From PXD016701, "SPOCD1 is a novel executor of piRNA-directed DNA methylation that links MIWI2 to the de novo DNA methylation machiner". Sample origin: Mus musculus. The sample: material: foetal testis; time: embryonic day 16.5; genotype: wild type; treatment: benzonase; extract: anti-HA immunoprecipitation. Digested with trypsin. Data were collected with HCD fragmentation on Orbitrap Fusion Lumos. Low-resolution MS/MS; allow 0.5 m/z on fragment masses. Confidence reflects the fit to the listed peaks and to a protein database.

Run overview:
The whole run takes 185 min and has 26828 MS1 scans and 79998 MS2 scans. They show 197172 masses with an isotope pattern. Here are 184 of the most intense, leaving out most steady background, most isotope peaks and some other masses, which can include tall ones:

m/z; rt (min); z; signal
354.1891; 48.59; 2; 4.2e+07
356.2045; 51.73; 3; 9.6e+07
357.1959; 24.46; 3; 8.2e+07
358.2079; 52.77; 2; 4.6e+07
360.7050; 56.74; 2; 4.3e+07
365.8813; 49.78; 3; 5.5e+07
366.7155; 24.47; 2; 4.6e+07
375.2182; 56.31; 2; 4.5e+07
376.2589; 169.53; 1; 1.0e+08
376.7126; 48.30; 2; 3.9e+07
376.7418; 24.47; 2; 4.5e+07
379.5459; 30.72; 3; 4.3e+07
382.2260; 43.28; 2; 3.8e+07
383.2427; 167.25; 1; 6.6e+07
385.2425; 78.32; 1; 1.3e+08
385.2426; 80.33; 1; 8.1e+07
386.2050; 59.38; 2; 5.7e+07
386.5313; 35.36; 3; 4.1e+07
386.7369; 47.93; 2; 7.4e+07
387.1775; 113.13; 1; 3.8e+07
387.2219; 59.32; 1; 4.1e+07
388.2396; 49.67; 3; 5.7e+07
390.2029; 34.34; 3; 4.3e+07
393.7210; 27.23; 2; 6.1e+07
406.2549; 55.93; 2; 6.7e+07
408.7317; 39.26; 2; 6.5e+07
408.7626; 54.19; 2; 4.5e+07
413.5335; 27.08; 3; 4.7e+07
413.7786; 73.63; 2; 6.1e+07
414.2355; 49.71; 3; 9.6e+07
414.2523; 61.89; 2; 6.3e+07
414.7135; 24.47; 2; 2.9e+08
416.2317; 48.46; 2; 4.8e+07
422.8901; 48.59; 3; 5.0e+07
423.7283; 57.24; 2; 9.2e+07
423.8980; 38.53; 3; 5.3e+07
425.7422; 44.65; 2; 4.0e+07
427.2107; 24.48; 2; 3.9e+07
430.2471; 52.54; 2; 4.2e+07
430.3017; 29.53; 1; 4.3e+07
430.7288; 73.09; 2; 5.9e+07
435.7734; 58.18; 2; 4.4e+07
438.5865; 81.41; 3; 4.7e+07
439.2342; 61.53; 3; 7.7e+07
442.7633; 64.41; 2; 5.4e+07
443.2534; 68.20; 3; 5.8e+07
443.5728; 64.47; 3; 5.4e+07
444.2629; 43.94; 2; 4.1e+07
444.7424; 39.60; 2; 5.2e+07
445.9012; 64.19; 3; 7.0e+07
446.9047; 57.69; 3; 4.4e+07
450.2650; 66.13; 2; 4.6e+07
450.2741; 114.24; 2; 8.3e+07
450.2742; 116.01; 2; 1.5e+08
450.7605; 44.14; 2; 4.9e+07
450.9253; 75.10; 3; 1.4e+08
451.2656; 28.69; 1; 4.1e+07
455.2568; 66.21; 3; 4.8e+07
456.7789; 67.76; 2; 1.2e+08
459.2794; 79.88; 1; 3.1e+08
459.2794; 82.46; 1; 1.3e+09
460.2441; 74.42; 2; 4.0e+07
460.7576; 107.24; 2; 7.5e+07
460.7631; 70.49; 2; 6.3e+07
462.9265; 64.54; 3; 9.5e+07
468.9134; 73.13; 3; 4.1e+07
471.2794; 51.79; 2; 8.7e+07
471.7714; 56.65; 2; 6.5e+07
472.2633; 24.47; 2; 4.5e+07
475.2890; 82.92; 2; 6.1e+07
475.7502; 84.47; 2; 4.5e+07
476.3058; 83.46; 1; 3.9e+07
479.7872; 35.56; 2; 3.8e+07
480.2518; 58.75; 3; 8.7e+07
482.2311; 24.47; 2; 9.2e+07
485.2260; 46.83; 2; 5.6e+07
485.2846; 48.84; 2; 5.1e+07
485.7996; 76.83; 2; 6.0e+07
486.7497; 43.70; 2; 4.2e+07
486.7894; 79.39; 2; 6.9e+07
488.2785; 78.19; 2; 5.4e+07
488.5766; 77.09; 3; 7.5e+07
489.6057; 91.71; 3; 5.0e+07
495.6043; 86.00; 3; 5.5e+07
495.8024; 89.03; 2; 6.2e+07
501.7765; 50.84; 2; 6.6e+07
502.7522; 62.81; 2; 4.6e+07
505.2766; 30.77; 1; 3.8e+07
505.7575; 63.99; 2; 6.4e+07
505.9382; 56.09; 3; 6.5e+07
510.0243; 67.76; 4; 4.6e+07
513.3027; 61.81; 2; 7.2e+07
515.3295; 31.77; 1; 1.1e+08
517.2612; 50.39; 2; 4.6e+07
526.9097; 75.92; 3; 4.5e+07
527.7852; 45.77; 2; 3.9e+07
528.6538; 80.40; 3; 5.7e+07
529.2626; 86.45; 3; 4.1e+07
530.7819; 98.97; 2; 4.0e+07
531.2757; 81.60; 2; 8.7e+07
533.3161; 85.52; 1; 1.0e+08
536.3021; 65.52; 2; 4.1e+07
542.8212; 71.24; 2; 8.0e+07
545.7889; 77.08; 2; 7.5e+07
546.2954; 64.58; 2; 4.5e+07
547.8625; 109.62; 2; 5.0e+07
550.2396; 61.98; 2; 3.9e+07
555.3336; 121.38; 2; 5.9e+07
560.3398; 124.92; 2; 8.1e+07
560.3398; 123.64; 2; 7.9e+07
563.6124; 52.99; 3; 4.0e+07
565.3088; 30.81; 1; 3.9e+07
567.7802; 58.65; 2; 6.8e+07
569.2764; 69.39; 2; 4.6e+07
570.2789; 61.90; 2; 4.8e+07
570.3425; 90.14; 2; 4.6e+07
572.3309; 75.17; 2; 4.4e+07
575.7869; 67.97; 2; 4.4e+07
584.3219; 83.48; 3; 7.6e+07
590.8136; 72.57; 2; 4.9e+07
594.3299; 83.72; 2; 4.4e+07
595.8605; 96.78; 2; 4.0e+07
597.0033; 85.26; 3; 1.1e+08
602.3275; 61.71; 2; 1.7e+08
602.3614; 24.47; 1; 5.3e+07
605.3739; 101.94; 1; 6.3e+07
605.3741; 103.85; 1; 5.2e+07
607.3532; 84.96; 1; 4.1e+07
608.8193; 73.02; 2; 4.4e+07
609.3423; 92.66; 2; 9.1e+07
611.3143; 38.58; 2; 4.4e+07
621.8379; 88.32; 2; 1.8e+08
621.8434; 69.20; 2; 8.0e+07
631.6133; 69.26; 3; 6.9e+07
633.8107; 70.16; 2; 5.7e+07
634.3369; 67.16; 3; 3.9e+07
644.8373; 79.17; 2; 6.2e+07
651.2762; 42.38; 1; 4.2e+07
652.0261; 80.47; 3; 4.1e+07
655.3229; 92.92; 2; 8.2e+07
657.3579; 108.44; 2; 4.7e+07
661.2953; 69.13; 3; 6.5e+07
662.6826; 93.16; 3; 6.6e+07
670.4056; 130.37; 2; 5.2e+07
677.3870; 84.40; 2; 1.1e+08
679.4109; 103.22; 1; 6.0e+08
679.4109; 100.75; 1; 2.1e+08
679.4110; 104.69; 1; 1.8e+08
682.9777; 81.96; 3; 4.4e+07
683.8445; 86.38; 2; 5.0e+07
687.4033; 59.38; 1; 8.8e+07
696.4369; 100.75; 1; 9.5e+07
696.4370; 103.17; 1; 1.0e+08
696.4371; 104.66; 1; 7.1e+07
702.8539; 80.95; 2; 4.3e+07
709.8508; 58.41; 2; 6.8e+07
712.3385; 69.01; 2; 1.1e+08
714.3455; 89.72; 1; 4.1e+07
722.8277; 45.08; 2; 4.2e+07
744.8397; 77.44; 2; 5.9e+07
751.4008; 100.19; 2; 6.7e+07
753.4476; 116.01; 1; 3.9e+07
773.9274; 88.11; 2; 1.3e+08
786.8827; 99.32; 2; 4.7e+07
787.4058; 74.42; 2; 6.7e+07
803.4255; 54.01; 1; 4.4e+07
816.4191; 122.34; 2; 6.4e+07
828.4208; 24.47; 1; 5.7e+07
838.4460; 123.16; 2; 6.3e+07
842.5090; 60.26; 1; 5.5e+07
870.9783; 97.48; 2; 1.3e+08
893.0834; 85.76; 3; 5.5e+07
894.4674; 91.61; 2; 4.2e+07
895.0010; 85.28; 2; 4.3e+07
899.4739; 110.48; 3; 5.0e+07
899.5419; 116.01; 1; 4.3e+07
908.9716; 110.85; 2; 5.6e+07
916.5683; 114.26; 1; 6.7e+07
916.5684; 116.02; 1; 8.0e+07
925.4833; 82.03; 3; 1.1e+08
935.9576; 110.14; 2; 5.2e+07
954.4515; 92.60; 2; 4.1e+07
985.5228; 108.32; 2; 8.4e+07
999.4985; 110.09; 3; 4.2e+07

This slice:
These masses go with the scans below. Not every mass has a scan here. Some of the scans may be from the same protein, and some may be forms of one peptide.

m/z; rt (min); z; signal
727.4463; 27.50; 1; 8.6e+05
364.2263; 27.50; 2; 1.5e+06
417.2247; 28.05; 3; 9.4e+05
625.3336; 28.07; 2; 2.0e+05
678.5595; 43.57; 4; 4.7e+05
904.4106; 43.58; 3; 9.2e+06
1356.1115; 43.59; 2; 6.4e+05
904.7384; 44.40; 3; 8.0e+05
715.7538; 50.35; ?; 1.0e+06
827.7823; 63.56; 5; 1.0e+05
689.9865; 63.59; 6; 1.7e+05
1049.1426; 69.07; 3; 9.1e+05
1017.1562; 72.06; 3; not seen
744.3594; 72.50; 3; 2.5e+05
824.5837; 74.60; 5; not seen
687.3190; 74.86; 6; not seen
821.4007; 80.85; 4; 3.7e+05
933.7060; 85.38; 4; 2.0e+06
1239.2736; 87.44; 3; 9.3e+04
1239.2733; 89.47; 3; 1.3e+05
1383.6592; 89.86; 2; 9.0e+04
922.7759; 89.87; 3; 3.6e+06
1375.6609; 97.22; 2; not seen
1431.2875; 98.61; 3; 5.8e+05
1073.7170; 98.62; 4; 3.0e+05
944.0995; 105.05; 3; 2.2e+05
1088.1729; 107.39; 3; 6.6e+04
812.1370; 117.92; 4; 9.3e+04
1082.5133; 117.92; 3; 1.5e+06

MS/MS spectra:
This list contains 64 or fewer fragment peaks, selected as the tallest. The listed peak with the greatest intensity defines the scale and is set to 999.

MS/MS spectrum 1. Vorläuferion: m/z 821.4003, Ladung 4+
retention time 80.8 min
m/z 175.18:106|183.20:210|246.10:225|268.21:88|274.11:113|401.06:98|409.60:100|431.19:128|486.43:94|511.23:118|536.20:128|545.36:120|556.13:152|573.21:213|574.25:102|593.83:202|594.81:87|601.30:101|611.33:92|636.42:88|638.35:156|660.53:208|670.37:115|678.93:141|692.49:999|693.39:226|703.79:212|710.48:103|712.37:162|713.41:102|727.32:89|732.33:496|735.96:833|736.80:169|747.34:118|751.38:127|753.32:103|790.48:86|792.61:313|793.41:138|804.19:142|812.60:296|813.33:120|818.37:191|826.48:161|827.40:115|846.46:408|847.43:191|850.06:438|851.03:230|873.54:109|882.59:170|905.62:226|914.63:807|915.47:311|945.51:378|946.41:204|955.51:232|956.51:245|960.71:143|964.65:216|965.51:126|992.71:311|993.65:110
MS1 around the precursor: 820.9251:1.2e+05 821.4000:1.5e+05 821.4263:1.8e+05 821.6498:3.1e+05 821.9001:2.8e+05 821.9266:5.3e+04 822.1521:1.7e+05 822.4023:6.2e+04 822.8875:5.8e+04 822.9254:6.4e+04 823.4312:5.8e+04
Likeliest peptide: TTGTRETVVSGPLGVEDISPSM[Oxidation]SPDDKSFTR, firm, 99%
Protein: TP53-binding protein 1 (Tp53bp1, P70399)
Peak annotations: 692.49 y12(2+), 735.96 y13(2+), 914.63 y16(2+), 732.33 y20(3+), 850.06 y15(2+), 846.46 b8, 945.51 b9, 792.61 y14(2+) or b16(2+), 992.71 y18(2+), 946.41 b9+i, 593.83 b12(2+), 847.43 b8+i, 638.35 y5, 678.93 b14(2+), 545.36 b11(2+), 747.34 b7, 175.18 y1, 753.32 y6

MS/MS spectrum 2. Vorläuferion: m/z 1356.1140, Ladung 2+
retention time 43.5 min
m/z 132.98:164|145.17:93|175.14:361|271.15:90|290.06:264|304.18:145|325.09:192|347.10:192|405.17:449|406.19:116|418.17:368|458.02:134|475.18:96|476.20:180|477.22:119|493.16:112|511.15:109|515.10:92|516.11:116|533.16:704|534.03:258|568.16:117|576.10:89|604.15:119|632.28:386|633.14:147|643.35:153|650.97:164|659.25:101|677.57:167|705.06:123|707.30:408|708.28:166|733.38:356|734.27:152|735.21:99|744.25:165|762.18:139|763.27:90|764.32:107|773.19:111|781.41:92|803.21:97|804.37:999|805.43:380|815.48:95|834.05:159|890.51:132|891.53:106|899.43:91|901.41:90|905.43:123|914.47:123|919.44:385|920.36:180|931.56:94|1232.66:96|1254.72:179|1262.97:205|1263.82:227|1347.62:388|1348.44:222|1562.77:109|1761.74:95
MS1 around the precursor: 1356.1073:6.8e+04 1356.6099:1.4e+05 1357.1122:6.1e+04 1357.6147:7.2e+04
Likeliest peptide: SVC[Carbamidomethyl]EQGTSTAEQNSGKQDATVQTER, firm, 99%
Protein: TP53-binding protein 1 (Tp53bp1, P70399)
Peak annotations: 804.37 y7, 533.16 y4, 405.17 y3, 632.28 y5, 919.44 y8, 805.43 y7+i, 175.14 y1, 733.38 y6, 534.03 y4+i, 1262.97 y23(2+), 347.10 b3, 920.36 y8+i, 476.20 b4, 744.25 b7-H2O, 643.35 b6-H2O, 633.14 y5+i, 304.18 y2, 762.18 b7, 604.15 b5, 406.19 y3+i, 516.11 y4-NH3, 1232.66 y11, 1761.74 y16, 781.41 y14(2+), 901.41 y8-H2O

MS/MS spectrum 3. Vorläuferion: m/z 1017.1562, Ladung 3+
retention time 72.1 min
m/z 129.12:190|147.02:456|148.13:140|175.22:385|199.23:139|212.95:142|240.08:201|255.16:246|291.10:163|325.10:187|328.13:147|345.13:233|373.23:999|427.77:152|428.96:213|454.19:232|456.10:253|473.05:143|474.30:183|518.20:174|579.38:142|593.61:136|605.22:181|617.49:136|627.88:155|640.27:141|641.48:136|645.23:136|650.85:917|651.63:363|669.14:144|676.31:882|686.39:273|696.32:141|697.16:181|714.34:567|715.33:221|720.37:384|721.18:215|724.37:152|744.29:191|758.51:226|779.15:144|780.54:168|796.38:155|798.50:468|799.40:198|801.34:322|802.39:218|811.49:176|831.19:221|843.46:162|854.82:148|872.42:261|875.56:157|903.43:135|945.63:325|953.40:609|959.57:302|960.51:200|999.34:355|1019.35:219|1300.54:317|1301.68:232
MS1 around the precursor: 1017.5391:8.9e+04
Likeliest peptide: QSEQPVKPVGPVMDDAAPEDSASPVSQQR, good, 90%
Protein: TP53-binding protein 1 (Tp53bp1, P70399)
Peak annotations: 650.85 y12(2+), 714.34 y6, 175.22 y1, 945.63 y27(3+), 801.34 y7, 1300.54 y12, 959.57 y9, 686.39 y13(2+), 872.42 y8, 456.10 b4-NH3, 345.13 b3, 1301.68 y12+i, 715.33 y6+i, 960.51 y9+i, 518.20 y4, 875.56 b17(2+), 328.13 b3-NH3, 669.14 b6, 473.05 b4, 696.32 y6-H2O

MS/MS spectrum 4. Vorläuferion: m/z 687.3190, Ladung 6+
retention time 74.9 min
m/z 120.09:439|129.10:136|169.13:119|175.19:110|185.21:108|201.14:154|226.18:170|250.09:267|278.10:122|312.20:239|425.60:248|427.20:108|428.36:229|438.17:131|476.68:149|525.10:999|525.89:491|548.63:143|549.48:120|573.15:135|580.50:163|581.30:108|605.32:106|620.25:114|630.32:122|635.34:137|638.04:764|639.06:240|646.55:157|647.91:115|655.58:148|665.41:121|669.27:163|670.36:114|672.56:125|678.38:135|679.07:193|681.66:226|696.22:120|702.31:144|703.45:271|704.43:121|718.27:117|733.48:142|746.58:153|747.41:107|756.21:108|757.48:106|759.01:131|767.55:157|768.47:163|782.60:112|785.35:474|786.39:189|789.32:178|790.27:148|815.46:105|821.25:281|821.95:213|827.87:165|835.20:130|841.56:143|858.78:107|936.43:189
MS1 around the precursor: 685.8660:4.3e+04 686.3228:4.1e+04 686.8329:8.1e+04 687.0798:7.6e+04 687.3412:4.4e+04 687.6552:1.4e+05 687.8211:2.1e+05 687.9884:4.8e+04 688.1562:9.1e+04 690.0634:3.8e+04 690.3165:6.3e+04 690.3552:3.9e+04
Likeliest peptide: GSGEKPASAPVDDTESLHSQGEEEFEMPQPPHGHVLHR, good, 90%
Protein: TP53-binding protein 1 (Tp53bp1, P70399)
Peak annotations: 638.04 y11(2+), 785.35 b9, 120.09 imm(F), 312.20 y2, 786.39 b9+i, 718.27 y6, 175.19 y1

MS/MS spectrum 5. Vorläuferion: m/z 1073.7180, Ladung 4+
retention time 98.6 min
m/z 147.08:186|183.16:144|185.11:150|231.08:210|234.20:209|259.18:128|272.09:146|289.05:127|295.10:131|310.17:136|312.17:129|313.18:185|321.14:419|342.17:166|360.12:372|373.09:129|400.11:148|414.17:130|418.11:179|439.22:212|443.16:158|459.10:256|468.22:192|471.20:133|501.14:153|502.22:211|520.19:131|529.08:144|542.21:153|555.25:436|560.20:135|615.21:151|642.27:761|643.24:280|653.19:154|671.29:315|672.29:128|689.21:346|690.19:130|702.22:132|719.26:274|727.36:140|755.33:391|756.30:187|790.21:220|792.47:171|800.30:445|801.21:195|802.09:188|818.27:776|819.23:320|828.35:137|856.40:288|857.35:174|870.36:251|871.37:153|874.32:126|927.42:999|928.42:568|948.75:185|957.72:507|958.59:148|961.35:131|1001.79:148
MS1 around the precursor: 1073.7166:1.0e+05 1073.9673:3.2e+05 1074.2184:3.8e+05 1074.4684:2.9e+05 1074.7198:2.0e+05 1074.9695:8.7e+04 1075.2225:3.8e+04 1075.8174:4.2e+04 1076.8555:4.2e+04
Likeliest peptide: VTEETEEPIVEC[Carbamidomethyl]QEC[Carbamidomethyl]ETEVSPSQTGGSSGDLGDISSFSSK, good, 90%
Protein: TP53-binding protein 1 (Tp53bp1, P70399)
Peak annotations: 927.42 y9, 818.27 b7, 642.27 y6, 928.42 y9+i, 957.72 y20(2+), 800.30 b7-H2O, 555.25 y5, 321.14 y3, 755.33 y7, 689.21 b6, 819.23 b7+i, 671.29 b6-H2O, 643.24 y6+i, 459.10 b4, 870.36 y8, 234.20 y2, 801.21 b7-H2O+i, 468.22 y4, 756.30 y7+i, 147.08 y1, 542.21 b5-H2O, 871.37 y8+i, 560.20 b5, 690.19 b6+i, 672.29 b6-H2O+i

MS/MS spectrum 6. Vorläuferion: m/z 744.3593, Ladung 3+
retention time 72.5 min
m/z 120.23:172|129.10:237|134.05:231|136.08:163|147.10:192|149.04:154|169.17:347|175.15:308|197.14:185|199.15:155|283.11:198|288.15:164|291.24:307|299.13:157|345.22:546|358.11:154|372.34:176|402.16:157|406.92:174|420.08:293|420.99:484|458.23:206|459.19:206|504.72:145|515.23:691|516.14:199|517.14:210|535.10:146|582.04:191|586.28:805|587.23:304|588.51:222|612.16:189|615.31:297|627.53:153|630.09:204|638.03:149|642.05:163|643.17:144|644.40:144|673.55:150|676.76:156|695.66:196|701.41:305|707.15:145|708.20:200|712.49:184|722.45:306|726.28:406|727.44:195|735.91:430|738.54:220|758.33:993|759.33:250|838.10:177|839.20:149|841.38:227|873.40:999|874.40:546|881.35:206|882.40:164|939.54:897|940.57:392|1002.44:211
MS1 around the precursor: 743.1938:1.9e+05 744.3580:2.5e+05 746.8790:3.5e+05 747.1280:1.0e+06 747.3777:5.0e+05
Likeliest peptide: KGISQ[Deamidated]TGAPVC[Carbamidomethyl]EEDGDAGLGIR, good, 85%
Protein: TP53-binding protein 1 (Tp53bp1, P70399)
Peak annotations: 873.40 y9, 758.33 y8, 586.28 y6, 515.23 b5 or y5, 345.22 y3, 874.40 y9+i, 175.15 y1, 701.41 y7, 587.23 y6+i, 615.31 b12(2+), 759.33 y8+i, 841.38 b9, 738.54 precursor-H2O(3+), 1002.44 y10, 458.23 y4, 288.15 y2, 299.13 b3

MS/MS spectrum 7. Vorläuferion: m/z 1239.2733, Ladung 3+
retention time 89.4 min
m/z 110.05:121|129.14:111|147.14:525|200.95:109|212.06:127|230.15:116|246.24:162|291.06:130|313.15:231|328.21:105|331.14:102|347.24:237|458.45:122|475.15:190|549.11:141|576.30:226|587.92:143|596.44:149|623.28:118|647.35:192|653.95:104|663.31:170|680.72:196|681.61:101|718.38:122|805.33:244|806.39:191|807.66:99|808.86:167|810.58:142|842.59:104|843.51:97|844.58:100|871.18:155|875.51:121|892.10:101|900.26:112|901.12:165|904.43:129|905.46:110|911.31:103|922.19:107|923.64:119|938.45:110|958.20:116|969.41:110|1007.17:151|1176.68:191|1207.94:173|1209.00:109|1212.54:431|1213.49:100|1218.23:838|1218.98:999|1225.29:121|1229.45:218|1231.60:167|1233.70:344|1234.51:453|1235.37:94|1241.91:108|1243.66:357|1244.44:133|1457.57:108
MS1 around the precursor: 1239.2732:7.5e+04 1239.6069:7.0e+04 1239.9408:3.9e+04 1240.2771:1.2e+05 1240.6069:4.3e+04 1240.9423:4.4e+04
Likeliest peptide: MLM[Oxidation]DRPTQSNIGIQTVDHSLC[Carbamidomethyl]APETVSAATQTVK, tentative, 60%; alternatively M[Oxidation]LMDRPTQSNIGIQTVDHSLC[Carbamidomethyl]APETVSAATQTVK, speculative, 30%
Same sequence; the site is what is uncertain.
Protein: TP53-binding protein 1 (Tp53bp1, P70399)
Peak annotations for the leading candidate: 147.14 y1, 1234.51 b22-NH3(2+) or b22-H2O(2+), 347.24 y3, 576.30 y5, 680.72 b12(2+), 647.35 y6, 475.15 y4, 663.31 b5, 1231.60 y12, 246.24 y2, 904.43 y9, 718.38 y7, 110.05 imm(H), 958.20 y18(2+), 129.14 y1-H2O

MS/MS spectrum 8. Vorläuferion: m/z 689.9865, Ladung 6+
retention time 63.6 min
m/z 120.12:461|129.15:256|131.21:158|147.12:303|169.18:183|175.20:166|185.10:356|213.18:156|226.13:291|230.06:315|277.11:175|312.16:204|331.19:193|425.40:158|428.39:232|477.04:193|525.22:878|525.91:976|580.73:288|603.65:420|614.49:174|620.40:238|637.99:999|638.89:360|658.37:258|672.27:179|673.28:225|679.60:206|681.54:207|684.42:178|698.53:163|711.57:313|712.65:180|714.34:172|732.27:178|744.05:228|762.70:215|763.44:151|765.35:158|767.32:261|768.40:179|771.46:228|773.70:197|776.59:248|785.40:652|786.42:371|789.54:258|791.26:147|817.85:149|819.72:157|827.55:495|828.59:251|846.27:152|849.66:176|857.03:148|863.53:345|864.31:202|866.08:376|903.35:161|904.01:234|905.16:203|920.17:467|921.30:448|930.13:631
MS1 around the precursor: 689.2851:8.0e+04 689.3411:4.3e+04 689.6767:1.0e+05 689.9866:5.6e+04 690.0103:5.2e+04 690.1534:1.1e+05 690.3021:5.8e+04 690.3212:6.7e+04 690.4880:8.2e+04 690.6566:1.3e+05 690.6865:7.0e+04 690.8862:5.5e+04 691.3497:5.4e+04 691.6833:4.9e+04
Compared with scan 4, the neutral mass is about 16.01 Da heavier. Shared peaks include that scan's b9, y1, y2 and y11(2+).
Likeliest peptide: GSGEKPASAPVDDTESLHSQGEEEFEM[Oxidation]PQPPHGHVLHR, good, 90%
Protein: TP53-binding protein 1 (Tp53bp1, P70399)
Peak annotations: 637.99 y11(2+), 785.40 b9, 120.12 imm(F), 786.42 b9+i, 230.06 b5(2+), 711.57 y12(2+), 767.32 b9-H2O, 428.39 y7(2+), 312.16 y2, 331.19 b4, 849.66 y14(2+), 714.34 b8, 175.20 y1, 425.40 y3, 213.18 y3(2+)

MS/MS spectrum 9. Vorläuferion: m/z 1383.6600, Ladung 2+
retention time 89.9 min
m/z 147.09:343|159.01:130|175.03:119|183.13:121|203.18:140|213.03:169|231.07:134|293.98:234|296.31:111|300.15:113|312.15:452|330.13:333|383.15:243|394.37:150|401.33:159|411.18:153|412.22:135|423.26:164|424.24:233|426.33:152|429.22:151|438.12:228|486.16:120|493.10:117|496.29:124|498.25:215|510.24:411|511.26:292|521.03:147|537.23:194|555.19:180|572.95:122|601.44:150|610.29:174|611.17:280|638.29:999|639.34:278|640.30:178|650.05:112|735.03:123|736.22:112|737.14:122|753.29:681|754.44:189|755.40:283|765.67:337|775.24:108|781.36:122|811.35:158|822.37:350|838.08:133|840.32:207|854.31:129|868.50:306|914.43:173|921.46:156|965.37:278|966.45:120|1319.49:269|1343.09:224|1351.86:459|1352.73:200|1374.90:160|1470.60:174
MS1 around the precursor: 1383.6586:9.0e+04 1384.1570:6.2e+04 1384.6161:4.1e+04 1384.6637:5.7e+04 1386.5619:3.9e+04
Compared with scan 1, this peptide measures about 516.27 Da lighter. The peaks in common include scan 1's y1, y5, y6 and y16(2+). Moved by the same mass: scan 1's b7 to 231.07 (b2 here), b8 to 330.13 (b3 here), b9 to 429.22 (b4 here).
Likeliest peptide: ETVVSGPLGVEDISPSM[Oxidation]SPDDKSFTR, firm, 99%
Protein: TP53-binding protein 1 (Tp53bp1, P70399)
Peak annotations: 638.29 y5, 753.29 y6, 312.15 b3-H2O, 510.24 y4, 822.37 b9-H2O, 330.13 b3, 868.50 y7, 755.40 a8, 639.34 y5+i, 965.37 y8, 498.25 b5-H2O, 840.32 b9, 754.44 y6+i, 555.19 b6-H2O, 1470.60 y13, 914.43 y16(2+), 213.03 b2-H2O, 423.26 y3, 921.46 b10-H2O, 411.18 b4-H2O, 429.22 b4, 203.18 a2, 231.07 b2, 966.45 y8+i, 175.03 y1, 493.10 y4-NH3

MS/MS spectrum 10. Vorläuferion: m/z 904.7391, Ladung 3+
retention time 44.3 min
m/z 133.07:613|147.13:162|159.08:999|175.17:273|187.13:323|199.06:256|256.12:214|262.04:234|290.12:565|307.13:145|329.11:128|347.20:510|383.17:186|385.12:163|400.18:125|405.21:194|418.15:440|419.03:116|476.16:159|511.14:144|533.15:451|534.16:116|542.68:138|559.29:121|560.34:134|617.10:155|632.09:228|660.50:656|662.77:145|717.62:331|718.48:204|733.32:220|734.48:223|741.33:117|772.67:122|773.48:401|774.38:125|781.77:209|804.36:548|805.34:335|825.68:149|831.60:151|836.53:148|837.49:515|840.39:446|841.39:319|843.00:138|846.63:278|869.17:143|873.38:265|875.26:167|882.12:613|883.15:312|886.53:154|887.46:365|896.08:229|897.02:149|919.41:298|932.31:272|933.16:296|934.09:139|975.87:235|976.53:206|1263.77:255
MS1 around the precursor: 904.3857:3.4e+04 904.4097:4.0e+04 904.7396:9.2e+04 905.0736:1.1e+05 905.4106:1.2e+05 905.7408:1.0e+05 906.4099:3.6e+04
Against scan 2, this peptide measures about 0.98 Da heavier. Recurring here: that scan's y1, y3, y4, y5, y6, y7, y8 and y14(2+).
Likeliest peptide: SVC[Carbamidomethyl]EQGTSTAEQN[Deamidated]SGKQDATVQTER, fair, 70%; alternatively SVC[Carbamidomethyl]EQGTSTAEQ[Deamidated]NSGKQDATVQTER, speculative, 15%; alternatively SVC[Carbamidomethyl]EQGTSTAEQNSGKQ[Deamidated]DATVQTER, speculative, 10%
Same sequence; the site is what is uncertain.
Protein: TP53-binding protein 1 (Tp53bp1, P70399)
Peak annotations for the leading candidate: 159.08 a2, 660.50 y12(2+), 882.12 y16(2+), 804.36 y7, 347.20 b3, 533.15 y4, 805.34 y7+i, 717.62 y13(2+), 187.13 b2, 919.41 y8, 846.63 y15(2+), 175.17 y1, 932.31 b9-H2O or y17(2+), 1263.77 y23(2+), 975.87 y18(2+), 632.09 y5, 733.32 y6, 781.77 y14(2+), 405.21 y3, 476.16 b4, 617.10 y11(2+), 843.00 y23(3+), 329.11 b3-H2O, 534.16 y4+i

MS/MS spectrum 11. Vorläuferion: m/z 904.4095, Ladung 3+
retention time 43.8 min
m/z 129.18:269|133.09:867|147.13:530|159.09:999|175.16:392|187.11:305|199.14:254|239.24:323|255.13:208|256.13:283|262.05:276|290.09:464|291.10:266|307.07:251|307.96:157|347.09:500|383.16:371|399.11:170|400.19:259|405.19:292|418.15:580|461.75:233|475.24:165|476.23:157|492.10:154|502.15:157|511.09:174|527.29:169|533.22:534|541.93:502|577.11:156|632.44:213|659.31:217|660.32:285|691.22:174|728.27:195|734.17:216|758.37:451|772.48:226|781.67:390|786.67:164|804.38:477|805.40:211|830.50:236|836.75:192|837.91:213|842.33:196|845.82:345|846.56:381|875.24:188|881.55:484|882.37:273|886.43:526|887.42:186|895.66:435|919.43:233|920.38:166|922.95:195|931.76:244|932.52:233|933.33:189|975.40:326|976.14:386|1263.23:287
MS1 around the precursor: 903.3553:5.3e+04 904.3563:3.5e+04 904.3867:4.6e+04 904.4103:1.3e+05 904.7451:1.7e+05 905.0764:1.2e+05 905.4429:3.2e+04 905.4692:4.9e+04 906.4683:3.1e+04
The same neutral mass as scan 2, at another charge and at about the same time. Recurring here: that scan's y1, y3, y4, y5, y7, y8, y14(2+) and y23(2+).
Likeliest peptide: SVC[Carbamidomethyl]EQGTSTAEQNSGKQDATVQTER, firm, 99%
Protein: TP53-binding protein 1 (Tp53bp1, P70399)
Peak annotations: 159.09 a2, 533.22 y4, 347.09 b3, 881.55 y16(2+), 804.38 y7, 175.16 y1, 781.67 y14(2+), 845.82 y15(2+), 975.40 y18(2+), 187.11 b2, 405.19 y3, 1263.23 y23(2+), 660.32 y12(2+), 919.43 y8, 772.48 y14-H2O(2+), 632.44 y5, 805.40 y7+i, 922.95 y17-H2O(2+), 920.38 y8+i

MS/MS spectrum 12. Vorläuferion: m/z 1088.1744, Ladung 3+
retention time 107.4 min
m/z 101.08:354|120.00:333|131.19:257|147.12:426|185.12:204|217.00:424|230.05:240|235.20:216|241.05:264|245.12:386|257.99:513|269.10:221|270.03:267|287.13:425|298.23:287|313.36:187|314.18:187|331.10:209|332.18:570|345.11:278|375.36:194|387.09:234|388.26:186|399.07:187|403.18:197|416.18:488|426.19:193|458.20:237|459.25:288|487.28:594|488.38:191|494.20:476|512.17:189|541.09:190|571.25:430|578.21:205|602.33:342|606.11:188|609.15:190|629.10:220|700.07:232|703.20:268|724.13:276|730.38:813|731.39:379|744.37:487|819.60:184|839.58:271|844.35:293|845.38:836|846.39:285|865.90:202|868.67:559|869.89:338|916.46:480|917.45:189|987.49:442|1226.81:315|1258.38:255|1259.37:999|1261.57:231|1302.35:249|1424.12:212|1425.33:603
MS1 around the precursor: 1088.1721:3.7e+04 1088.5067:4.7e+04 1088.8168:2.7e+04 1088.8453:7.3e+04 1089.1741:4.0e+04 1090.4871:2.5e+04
Likeliest peptide: ASQEPFSPAEDVM[Oxidation]ETDLLEGLAAN[Deamidated]QDRPSK, speculative, 25%; alternatively ASQEPFSPAEDVM[Oxidation]ETDLLEGLAANQ[Deamidated]DRPSK, speculative, 10%
Same sequence; the site is what is uncertain.
Protein: TP53-binding protein 1 (Tp53bp1, P70399), if the peptide is right
Peak annotations for the leading candidate: 845.38 y7, 730.38 y6, 487.28 y4, 868.67 y24(3+), 416.18 b4, 916.46 y8, 494.20 y9(2+), 987.49 y9, 147.12 y1, 287.13 b3, 731.39 y6+i, 602.33 y5, 120.00 imm(F), 844.35 b8, 846.39 y7+i, 839.58 y23(3+), 270.03 b3-NH3, 1302.35 y24(2+), 269.10 b3-H2O, 1424.12 y26(2+), 331.10 y3, 488.38 y4+i, 917.45 y8+i, 399.07 b4-NH3

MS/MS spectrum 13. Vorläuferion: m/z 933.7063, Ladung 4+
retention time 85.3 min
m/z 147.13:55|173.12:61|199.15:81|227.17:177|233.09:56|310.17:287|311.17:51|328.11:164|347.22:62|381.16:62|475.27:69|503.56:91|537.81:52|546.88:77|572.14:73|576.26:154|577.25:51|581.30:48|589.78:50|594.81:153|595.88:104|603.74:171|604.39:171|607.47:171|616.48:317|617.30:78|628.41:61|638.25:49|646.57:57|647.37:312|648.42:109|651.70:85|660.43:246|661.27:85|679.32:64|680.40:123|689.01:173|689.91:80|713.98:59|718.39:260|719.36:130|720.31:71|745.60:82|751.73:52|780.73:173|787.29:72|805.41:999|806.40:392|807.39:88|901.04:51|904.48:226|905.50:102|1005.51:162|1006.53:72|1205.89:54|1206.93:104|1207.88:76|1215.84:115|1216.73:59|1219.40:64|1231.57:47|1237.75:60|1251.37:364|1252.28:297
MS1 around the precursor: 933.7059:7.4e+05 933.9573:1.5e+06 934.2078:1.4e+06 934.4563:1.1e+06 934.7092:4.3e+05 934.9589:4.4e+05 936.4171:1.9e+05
Likeliest peptide: M[Oxidation]LM[Oxidation]DRPTQSNIGIQTVDHSLC[Carbamidomethyl]APETVSAATQTVK, firm, 99%
Protein: TP53-binding protein 1 (Tp53bp1, P70399)
Peak annotations: 805.41 y8, 806.40 y8+i, 1251.37 b22(2+), 616.48 y12(2+), 647.37 y6, 718.39 y7, 660.43 b11(2+), 904.48 y9, 689.01 b12(2+), 603.74 b10(2+), 1005.51 y10, 576.26 y5, 719.36 y7+i, 1215.84 b21(2+), 648.42 y6+i, 905.50 y9+i, 503.56 y10(2+) or b8(2+), 745.60 b13(2+), 546.88 b9(2+), 1006.53 y10+i, 475.27 y4, 679.32 b5, 347.22 y3, 233.09 a2, 147.13 y1, 577.25 y5+i, 1231.57 y12

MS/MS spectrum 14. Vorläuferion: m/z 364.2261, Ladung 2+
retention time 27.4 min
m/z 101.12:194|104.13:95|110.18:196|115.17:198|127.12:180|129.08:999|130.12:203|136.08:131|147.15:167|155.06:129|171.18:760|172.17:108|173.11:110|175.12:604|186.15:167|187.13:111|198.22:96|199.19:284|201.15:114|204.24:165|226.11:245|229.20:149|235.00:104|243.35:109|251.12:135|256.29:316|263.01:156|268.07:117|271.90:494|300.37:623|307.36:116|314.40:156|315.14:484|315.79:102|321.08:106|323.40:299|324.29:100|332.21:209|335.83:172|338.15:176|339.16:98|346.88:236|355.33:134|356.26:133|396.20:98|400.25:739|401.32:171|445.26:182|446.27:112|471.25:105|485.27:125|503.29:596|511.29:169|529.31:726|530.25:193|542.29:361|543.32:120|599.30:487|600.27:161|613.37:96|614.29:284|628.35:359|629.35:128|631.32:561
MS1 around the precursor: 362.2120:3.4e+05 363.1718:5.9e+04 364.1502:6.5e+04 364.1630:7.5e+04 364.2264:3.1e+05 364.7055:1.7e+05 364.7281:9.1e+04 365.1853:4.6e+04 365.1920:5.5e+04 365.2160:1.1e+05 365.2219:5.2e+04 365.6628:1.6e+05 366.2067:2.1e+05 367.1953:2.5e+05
Likeliest peptide: GAGPLKGK, firm, 99%
Protein: TP53-binding protein 1 (Tp53bp1, P70399)
Peak annotations: 129.08 b2, 300.37 y6(2+), 271.90 y5(2+), 599.30 y6, 542.29 y5, 332.21 y3, 101.12 a2, 445.26 y4, 335.83 y7(2+), 147.15 y1, 186.15 b3 or y2-H2O, 204.24 y2, 600.27 y6+i, 355.33 precursor-H2O(2+), 543.32 y5+i, 396.20 b5

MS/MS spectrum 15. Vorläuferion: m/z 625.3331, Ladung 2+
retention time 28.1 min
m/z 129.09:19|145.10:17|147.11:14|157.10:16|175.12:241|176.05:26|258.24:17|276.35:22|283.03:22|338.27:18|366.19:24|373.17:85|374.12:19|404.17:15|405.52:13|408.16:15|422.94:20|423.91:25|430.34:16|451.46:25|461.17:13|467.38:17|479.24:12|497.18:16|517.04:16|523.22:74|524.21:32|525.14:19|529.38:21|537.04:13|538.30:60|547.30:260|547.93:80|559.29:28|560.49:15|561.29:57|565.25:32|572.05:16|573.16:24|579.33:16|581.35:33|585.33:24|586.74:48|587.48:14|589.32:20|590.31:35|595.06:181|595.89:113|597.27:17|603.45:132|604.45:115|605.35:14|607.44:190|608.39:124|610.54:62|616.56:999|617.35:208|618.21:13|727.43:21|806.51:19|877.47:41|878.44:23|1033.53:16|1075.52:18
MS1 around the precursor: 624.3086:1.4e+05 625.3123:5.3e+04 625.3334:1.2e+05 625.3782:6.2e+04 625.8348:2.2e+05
Likeliest peptide: RTDASSSTLRR, good, 95%
Protein: TP53-binding protein 1 (Tp53bp1, P70399)
Peak annotations: 616.56 precursor-H2O(2+), 547.30 y10(2+), 175.12 y1, 373.17 b3, 877.47 y8, 590.31 a6, 878.44 y8+i, 374.12 b3+i

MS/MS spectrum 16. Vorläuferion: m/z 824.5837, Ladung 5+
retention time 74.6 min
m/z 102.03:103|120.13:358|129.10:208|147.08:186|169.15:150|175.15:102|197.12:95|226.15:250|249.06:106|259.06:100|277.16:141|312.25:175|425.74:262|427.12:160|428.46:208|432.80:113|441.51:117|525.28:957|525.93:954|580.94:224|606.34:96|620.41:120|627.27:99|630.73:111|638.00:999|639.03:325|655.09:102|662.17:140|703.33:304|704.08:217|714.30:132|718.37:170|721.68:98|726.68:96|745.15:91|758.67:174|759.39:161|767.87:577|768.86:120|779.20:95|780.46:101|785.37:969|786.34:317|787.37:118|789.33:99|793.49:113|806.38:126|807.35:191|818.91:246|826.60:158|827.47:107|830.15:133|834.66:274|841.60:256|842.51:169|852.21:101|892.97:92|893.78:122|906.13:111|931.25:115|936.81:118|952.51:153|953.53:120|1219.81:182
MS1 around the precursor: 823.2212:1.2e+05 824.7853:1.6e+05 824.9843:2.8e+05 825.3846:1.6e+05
The same neutral mass as scan 4, in a different charge state and at about the same time. Recurring here: scan 4's b9, y1, y2, y6 and y11(2+).
Likeliest peptide: GSGEKPASAPVDDTESLHSQGEEEFEMPQPPHGHVLHR, firm, 99%
Protein: TP53-binding protein 1 (Tp53bp1, P70399)
Peak annotations: 638.00 y11(2+), 785.37 b9, 525.28 y9(2+), 767.87 y13(2+), 120.13 imm(F), 786.34 b9+i, 703.33 y12(2+), 841.60 y14(2+), 428.46 y7(2+), 1219.81 b24(2+), 312.25 y2, 718.37 y6, 952.51 y8, 714.30 b8, 893.78 y23(3+), 906.13 y15(2+), 175.15 y1, 627.27 b7, 606.34 b13(2+)

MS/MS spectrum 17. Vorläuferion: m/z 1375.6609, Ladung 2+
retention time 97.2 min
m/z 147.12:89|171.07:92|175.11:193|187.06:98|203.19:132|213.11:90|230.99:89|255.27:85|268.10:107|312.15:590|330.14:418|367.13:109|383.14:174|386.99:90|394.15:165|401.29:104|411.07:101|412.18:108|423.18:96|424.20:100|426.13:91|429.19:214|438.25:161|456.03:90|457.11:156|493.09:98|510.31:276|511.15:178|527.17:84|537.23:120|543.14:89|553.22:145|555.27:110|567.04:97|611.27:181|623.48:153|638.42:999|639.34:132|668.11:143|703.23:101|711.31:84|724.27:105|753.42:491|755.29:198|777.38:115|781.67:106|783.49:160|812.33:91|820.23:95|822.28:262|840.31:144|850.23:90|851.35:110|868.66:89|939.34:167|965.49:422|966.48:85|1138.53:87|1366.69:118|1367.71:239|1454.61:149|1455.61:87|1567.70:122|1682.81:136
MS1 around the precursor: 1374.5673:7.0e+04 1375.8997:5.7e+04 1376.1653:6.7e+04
Relative to scan 9, this peptide measures about 16.00 Da lighter. Shared peaks include scan 9's b4, b9, y1, y3, y4, y5, y6 and y8. Shifted by that mass: that scan's y13 to 1454.61.
Likeliest peptide: ETVVSGPLGVEDISPSMSPDDKSFTR, firm, 99%
Protein: TP53-binding protein 1 (Tp53bp1, P70399)
Peak annotations: 638.42 y5, 312.15 b3-H2O, 753.42 y6, 965.49 y8, 330.14 b3, 510.31 y4, 1367.71 y12, 429.19 b4, 175.11 y1, 783.49 b8, 1454.61 y13, 840.31 b9, 1682.81 y15, 203.19 a2, 639.34 y5+i, 1567.70 y14 or b16, 1366.69 precursor-H2O(2+), 555.27 b6-H2O, 851.35 y7-NH3, 401.29 a4, 423.18 y3, 213.11 b2-H2O, 230.99 b2, 1455.61 y13+i, 966.48 y8+i

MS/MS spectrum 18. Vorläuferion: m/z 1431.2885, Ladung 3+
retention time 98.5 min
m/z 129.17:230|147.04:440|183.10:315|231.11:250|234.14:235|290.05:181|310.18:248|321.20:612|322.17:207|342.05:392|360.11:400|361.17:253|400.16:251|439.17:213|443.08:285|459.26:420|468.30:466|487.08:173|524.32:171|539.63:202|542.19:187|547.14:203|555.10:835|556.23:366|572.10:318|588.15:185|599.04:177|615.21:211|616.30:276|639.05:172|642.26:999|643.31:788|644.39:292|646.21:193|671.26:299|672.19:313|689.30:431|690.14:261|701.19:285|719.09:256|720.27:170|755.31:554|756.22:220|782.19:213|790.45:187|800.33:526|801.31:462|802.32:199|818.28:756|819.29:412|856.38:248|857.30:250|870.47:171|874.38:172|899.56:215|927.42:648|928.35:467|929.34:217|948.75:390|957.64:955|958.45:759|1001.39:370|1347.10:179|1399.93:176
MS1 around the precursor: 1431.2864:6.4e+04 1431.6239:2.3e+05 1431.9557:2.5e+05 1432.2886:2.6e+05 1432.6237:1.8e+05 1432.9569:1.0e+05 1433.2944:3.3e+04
The same neutral mass as scan 5, at another charge and at about the same time. The peaks in common include scan 5's y3, y4, y5, y6, y7, y8, y9 and y20(2+).
Likeliest peptide: VTEETEEPIVEC[Carbamidomethyl]QEC[Carbamidomethyl]ETEVSPSQTGGSSGDLGDISSFSSK, good, 90%
Protein: TP53-binding protein 1 (Tp53bp1, P70399)
Peak annotations: 642.26 y6, 957.64 y20(2+), 555.10 y5, 818.28 b7, 927.42 y9, 321.20 y3, 755.31 y7, 800.33 b7-H2O, 928.35 y9+i, 468.30 y4, 147.04 y1, 689.30 b6, 459.26 b4, 819.29 b7+i, 1001.39 y21(2+), 556.23 y5+i, 183.10 b2-H2O, 671.26 b6-H2O, 234.14 y2, 129.17 y1-H2O, 756.22 y7+i, 542.19 b5-H2O, 870.47 y8

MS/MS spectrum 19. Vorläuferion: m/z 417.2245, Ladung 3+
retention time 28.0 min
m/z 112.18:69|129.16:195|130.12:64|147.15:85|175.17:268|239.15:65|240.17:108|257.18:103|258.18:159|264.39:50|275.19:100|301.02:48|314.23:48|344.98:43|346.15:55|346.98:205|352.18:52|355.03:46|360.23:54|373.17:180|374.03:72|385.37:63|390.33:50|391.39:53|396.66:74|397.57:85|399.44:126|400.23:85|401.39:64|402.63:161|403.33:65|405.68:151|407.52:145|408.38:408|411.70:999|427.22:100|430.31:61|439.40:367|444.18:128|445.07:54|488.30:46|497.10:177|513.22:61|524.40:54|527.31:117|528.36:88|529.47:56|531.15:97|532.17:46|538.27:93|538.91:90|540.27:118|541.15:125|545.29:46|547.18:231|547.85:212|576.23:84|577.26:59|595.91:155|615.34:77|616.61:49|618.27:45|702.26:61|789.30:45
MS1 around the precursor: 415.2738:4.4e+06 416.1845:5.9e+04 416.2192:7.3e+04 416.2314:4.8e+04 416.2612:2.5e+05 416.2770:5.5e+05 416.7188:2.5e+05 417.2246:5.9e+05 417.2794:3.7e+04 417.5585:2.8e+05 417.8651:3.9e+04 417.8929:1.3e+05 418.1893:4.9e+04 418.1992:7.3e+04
The same neutral mass as scan 15, in a different charge state and at about the same time. Shared peaks include that scan's b3, y1 and y10(2+).
Likeliest peptide: RTDASSSTLRR, firm, 99%
Protein: TP53-binding protein 1 (Tp53bp1, P70399)
Peak annotations: 439.40 y8(2+), 175.17 y1, 547.18 y10(2+), 129.16 a1, 373.17 b3, 497.10 y9(2+), 258.18 b2, 444.18 y3 or b4, 527.31 y4-H2O, 240.17 b2-H2O, 257.18 b5-H2O(2+), 427.22 y3-NH3 or b4-NH3, 531.15 b5, 538.27 b10(2+) or y10-H2O(2+), 513.22 b5-H2O, 360.23 y6(2+), 545.29 y4, 532.17 b5+i, 618.27 b6

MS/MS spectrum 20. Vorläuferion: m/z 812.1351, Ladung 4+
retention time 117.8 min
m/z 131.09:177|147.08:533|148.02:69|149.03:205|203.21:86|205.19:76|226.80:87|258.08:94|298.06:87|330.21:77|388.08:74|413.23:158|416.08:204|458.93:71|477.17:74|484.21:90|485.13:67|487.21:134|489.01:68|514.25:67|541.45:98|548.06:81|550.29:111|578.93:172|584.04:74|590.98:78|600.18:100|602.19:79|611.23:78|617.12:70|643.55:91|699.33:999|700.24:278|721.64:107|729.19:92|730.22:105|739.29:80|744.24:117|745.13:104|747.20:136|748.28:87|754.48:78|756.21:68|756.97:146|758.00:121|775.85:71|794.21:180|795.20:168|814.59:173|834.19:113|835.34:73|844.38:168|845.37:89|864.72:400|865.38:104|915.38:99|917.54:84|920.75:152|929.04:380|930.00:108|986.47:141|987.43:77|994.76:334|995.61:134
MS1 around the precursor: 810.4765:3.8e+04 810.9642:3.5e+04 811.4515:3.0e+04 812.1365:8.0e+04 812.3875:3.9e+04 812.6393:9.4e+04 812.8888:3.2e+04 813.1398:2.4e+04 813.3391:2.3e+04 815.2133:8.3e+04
Likeliest peptide: ASQEPFSPAEDVMETDLLEGLAANQDRPSK, firm, 99%
Protein: TP53-binding protein 1 (Tp53bp1, P70399)
Peak annotations: 147.08 y1, 864.72 y16(2+), 929.04 y17(2+), 994.76 y18(2+), 416.08 b4, 131.09 a2, 578.93 y11(2+), 844.38 y7 or b8, 986.47 y9, 747.20 b7, 487.21 y4, 550.29 y10(2+), 730.22 b7-NH3 or y6, 915.38 y8 or b9, 602.19 y5, 987.43 y9+i

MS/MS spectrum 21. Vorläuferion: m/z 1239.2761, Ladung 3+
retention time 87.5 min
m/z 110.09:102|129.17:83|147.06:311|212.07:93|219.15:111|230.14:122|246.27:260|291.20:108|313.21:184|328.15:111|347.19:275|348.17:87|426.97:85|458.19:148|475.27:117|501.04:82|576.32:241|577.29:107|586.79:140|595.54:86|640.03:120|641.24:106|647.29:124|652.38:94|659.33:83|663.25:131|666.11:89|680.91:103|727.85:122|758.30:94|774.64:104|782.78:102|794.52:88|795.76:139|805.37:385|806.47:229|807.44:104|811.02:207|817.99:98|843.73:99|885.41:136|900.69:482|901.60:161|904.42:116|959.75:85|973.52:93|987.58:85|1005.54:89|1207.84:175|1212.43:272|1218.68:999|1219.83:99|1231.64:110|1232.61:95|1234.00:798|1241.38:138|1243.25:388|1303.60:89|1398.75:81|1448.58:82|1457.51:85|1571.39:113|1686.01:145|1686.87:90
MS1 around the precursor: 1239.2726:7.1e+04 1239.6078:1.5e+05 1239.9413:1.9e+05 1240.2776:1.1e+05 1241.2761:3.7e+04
Compared with scan 13, the neutral mass is about 15.99 Da lighter. Recurring here: scan 13's y3, y4, y5, y6, y8, y9, y10 and y12. Moved by the same mass, divided by the ion's charge: scan 13's b5 to 663.25, b11(2+) to 652.38, b12(2+) to 680.91, b21(2+) to 1207.84, b22(2+) to 1243.25.
Likeliest peptide: MLM[Oxidation]DRPTQSNIGIQTVDHSLC[Carbamidomethyl]APETVSAATQTVK, fair, 75%; alternatively M[Oxidation]LMDRPTQSNIGIQTVDHSLC[Carbamidomethyl]APETVSAATQTVK, speculative, 25%
Same sequence; the site is what is uncertain.
Protein: TP53-binding protein 1 (Tp53bp1, P70399)
Peak annotations for the leading candidate: 900.69 y17(2+), 1243.25 b22(2+), 805.37 y8, 147.06 y1, 347.19 y3, 246.27 y2, 576.32 y5, 806.47 y8+i, 1207.84 b21(2+), 458.19 y4-NH3, 663.25 b5, 647.29 y6, 475.27 y4, 904.42 y9, 1231.64 y12, 577.29 y5+i, 680.91 b12(2+), 110.09 imm(H), 1232.61 y12+i, 652.38 b11(2+), 1303.60 b11, 1005.54 y10, 987.58 y10-H2O

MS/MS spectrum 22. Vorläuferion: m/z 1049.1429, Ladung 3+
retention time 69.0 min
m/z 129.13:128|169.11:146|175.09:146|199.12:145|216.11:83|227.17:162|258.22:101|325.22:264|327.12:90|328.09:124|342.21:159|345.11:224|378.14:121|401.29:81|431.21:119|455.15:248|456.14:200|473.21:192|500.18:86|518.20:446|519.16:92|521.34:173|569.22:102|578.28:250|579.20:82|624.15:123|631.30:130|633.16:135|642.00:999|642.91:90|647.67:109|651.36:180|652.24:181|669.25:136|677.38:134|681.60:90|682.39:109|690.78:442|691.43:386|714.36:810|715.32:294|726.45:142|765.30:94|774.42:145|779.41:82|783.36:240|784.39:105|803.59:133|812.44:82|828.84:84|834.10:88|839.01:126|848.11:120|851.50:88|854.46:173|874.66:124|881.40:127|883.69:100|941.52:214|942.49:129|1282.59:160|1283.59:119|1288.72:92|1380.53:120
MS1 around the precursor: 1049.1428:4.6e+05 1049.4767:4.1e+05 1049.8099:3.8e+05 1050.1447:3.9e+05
Compared with scan 3, this peptide measures about 95.96 Da heavier. Recurring here: scan 3's b3, b4, b6, y1, y4 and y6.
Likeliest peptide: QSEQPVKPVGPVM[Oxidation]DDAAPEDSAS[Phospho]PVSQQR, good, 95%
Protein: TP53-binding protein 1 (Tp53bp1, P70399)
Peak annotations: 642.00 y12-H3PO4(2+), 714.36 y6, 518.20 y4, 690.78 y12(2+), 715.32 y6+i, 455.15 b4-H2O, 783.36 y7-H3PO4, 345.11 b3, 941.52 y9-H3PO4 or y17-H2O(2+), 473.21 b4, 652.24 b6-NH3, 651.36 b6-H2O, 854.46 y8-H3PO4, 1282.59 y12-H3PO4, 175.09 y1, 726.45 y13(2+), 669.25 b6, 677.38 y13-H3PO4(2+), 803.59 b15-H2O(2+), 881.40 y7, 839.01 b16-H2O(2+), 328.09 b3-NH3, 1380.53 y12, 848.11 b16(2+), 431.21 y3, 784.39 y7-H3PO4+i, 883.69 b17(2+), 519.16 y4+i, 1288.72 y24(2+), 327.12 b3-H2O, 500.18 y4-H2O, 216.11 b2, 812.44 b15(2+), 779.41 b7-H2O

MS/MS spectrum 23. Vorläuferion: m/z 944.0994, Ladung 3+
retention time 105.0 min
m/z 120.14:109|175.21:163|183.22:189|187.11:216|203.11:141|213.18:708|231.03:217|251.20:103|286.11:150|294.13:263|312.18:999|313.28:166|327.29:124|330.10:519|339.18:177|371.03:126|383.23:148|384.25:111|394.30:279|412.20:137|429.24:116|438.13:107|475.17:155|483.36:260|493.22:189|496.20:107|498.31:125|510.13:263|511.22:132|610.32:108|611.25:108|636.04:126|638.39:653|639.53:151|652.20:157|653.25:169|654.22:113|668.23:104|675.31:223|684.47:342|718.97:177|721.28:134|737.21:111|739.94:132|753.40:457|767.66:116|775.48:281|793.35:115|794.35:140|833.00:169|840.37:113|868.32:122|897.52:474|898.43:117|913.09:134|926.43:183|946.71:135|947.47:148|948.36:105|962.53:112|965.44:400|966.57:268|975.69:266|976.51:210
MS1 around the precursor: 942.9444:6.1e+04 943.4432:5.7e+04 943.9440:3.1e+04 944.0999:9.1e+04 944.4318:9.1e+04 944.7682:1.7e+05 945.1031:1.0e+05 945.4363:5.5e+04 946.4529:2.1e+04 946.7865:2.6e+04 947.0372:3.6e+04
Relative to scan 17, this peptide measures about 79.97 Da heavier. The peaks in common include that scan's b3, b4, b9, y1, y4, y5, y6 and y8.
Likeliest peptide: ETVVSGPLGVEDIS[Phospho]PSMSPDDKSFTR, fair, 70%; alternatively ETVVSGPLGVEDISPSMS[Phospho]PDDKSFTR, speculative, 20%
Same sequence; the site is what is uncertain.
Protein: TP53-binding protein 1 (Tp53bp1, P70399)
Peak annotations for the leading candidate: 312.18 b3-H2O, 638.39 y5, 330.10 b3, 897.52 y16-H3PO4(2+), 753.40 y6, 965.44 y8, 684.47 y12(2+), 775.48 b16-H3PO4(2+) or y14-H3PO4(2+), 966.57 y8+i, 510.13 y4, 483.36 y8(2+), 231.03 b2, 493.22 y4-NH3, 718.97 y13-H3PO4(2+), 833.00 y15-H3PO4(2+), 175.21 y1, 639.53 y5+i, 947.47 y8-H2O, 868.32 y7, 429.24 b4, 840.37 b9, 120.14 imm(F)

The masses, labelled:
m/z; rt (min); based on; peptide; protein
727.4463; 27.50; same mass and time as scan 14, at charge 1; GAGPLKGK; Tp53bp1
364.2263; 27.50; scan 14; GAGPLKGK; Tp53bp1
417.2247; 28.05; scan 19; RTDASSSTLRR; Tp53bp1
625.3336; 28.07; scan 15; RTDASSSTLRR; Tp53bp1
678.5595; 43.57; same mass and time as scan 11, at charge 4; SVC[Carbamidomethyl]EQGTSTAEQNSGKQDATVQTER; Tp53bp1
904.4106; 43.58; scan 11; SVC[Carbamidomethyl]EQGTSTAEQNSGKQDATVQTER; Tp53bp1
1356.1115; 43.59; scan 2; SVC[Carbamidomethyl]EQGTSTAEQNSGKQDATVQTER; Tp53bp1
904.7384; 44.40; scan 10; SVC[Carbamidomethyl]EQGTSTAEQN[Deamidated]SGKQDATVQTER (site uncertain); Tp53bp1
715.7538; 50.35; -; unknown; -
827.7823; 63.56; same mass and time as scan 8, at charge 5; GSGEKPASAPVDDTESLHSQGEEEFEM[Oxidation]PQPPHGHVLHR; Tp53bp1
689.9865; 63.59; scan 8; GSGEKPASAPVDDTESLHSQGEEEFEM[Oxidation]PQPPHGHVLHR; Tp53bp1
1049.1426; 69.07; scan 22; QSEQPVKPVGPVM[Oxidation]DDAAPEDSAS[Phospho]PVSQQR; Tp53bp1
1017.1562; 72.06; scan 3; QSEQPVKPVGPVMDDAAPEDSASPVSQQR; Tp53bp1
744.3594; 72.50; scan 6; KGISQ[Deamidated]TGAPVC[Carbamidomethyl]EEDGDAGLGIR; Tp53bp1
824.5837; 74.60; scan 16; GSGEKPASAPVDDTESLHSQGEEEFEMPQPPHGHVLHR; Tp53bp1
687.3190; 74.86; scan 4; GSGEKPASAPVDDTESLHSQGEEEFEMPQPPHGHVLHR; Tp53bp1
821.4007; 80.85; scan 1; TTGTRETVVSGPLGVEDISPSM[Oxidation]SPDDKSFTR; Tp53bp1
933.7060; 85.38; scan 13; M[Oxidation]LM[Oxidation]DRPTQSNIGIQTVDHSLC[Carbamidomethyl]APETVSAATQTVK; Tp53bp1
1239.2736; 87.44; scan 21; MLM[Oxidation]DRPTQSNIGIQTVDHSLC[Carbamidomethyl]APETVSAATQTVK (site uncertain); Tp53bp1
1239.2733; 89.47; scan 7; MLM[Oxidation]DRPTQSNIGIQTVDHSLC[Carbamidomethyl]APETVSAATQTVK (site uncertain); Tp53bp1
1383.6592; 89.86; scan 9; ETVVSGPLGVEDISPSM[Oxidation]SPDDKSFTR; Tp53bp1
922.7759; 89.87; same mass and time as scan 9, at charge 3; ETVVSGPLGVEDISPSM[Oxidation]SPDDKSFTR; Tp53bp1
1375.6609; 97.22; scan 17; ETVVSGPLGVEDISPSMSPDDKSFTR; Tp53bp1
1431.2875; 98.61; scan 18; VTEETEEPIVEC[Carbamidomethyl]QEC[Carbamidomethyl]ETEVSPSQTGGSSGDLGDISSFSSK; Tp53bp1
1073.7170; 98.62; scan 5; VTEETEEPIVEC[Carbamidomethyl]QEC[Carbamidomethyl]ETEVSPSQTGGSSGDLGDISSFSSK; Tp53bp1
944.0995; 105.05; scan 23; ETVVSGPLGVEDIS[Phospho]PSMSPDDKSFTR (site uncertain); Tp53bp1
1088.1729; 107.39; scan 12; ASQEPFSPAEDVM[Oxidation]ETDLLEGLAAN[Deamidated]QDRPSK (only a guess); Tp53bp1, if the peptide is right
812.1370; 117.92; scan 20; ASQEPFSPAEDVMETDLLEGLAANQDRPSK; Tp53bp1
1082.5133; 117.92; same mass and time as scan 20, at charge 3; ASQEPFSPAEDVMETDLLEGLAANQDRPSK; Tp53bp1

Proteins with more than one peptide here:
- Scans 1, 2, 3, 4, 5, 6, 7, 8, 9, 10, 11, 13, 14, 15, 16, 17, 18, 19, 20, 21, 22 and 23: 11 peptides of TP53-binding protein 1 (Tp53bp1, P70399). These scans cover residues 1074-1102, 1109-1235, 1266-1305, 1330-1337, 1362-1383, 1405-1435 and 1446-1456 of its 1969 residues. Scan 12 may belong here too.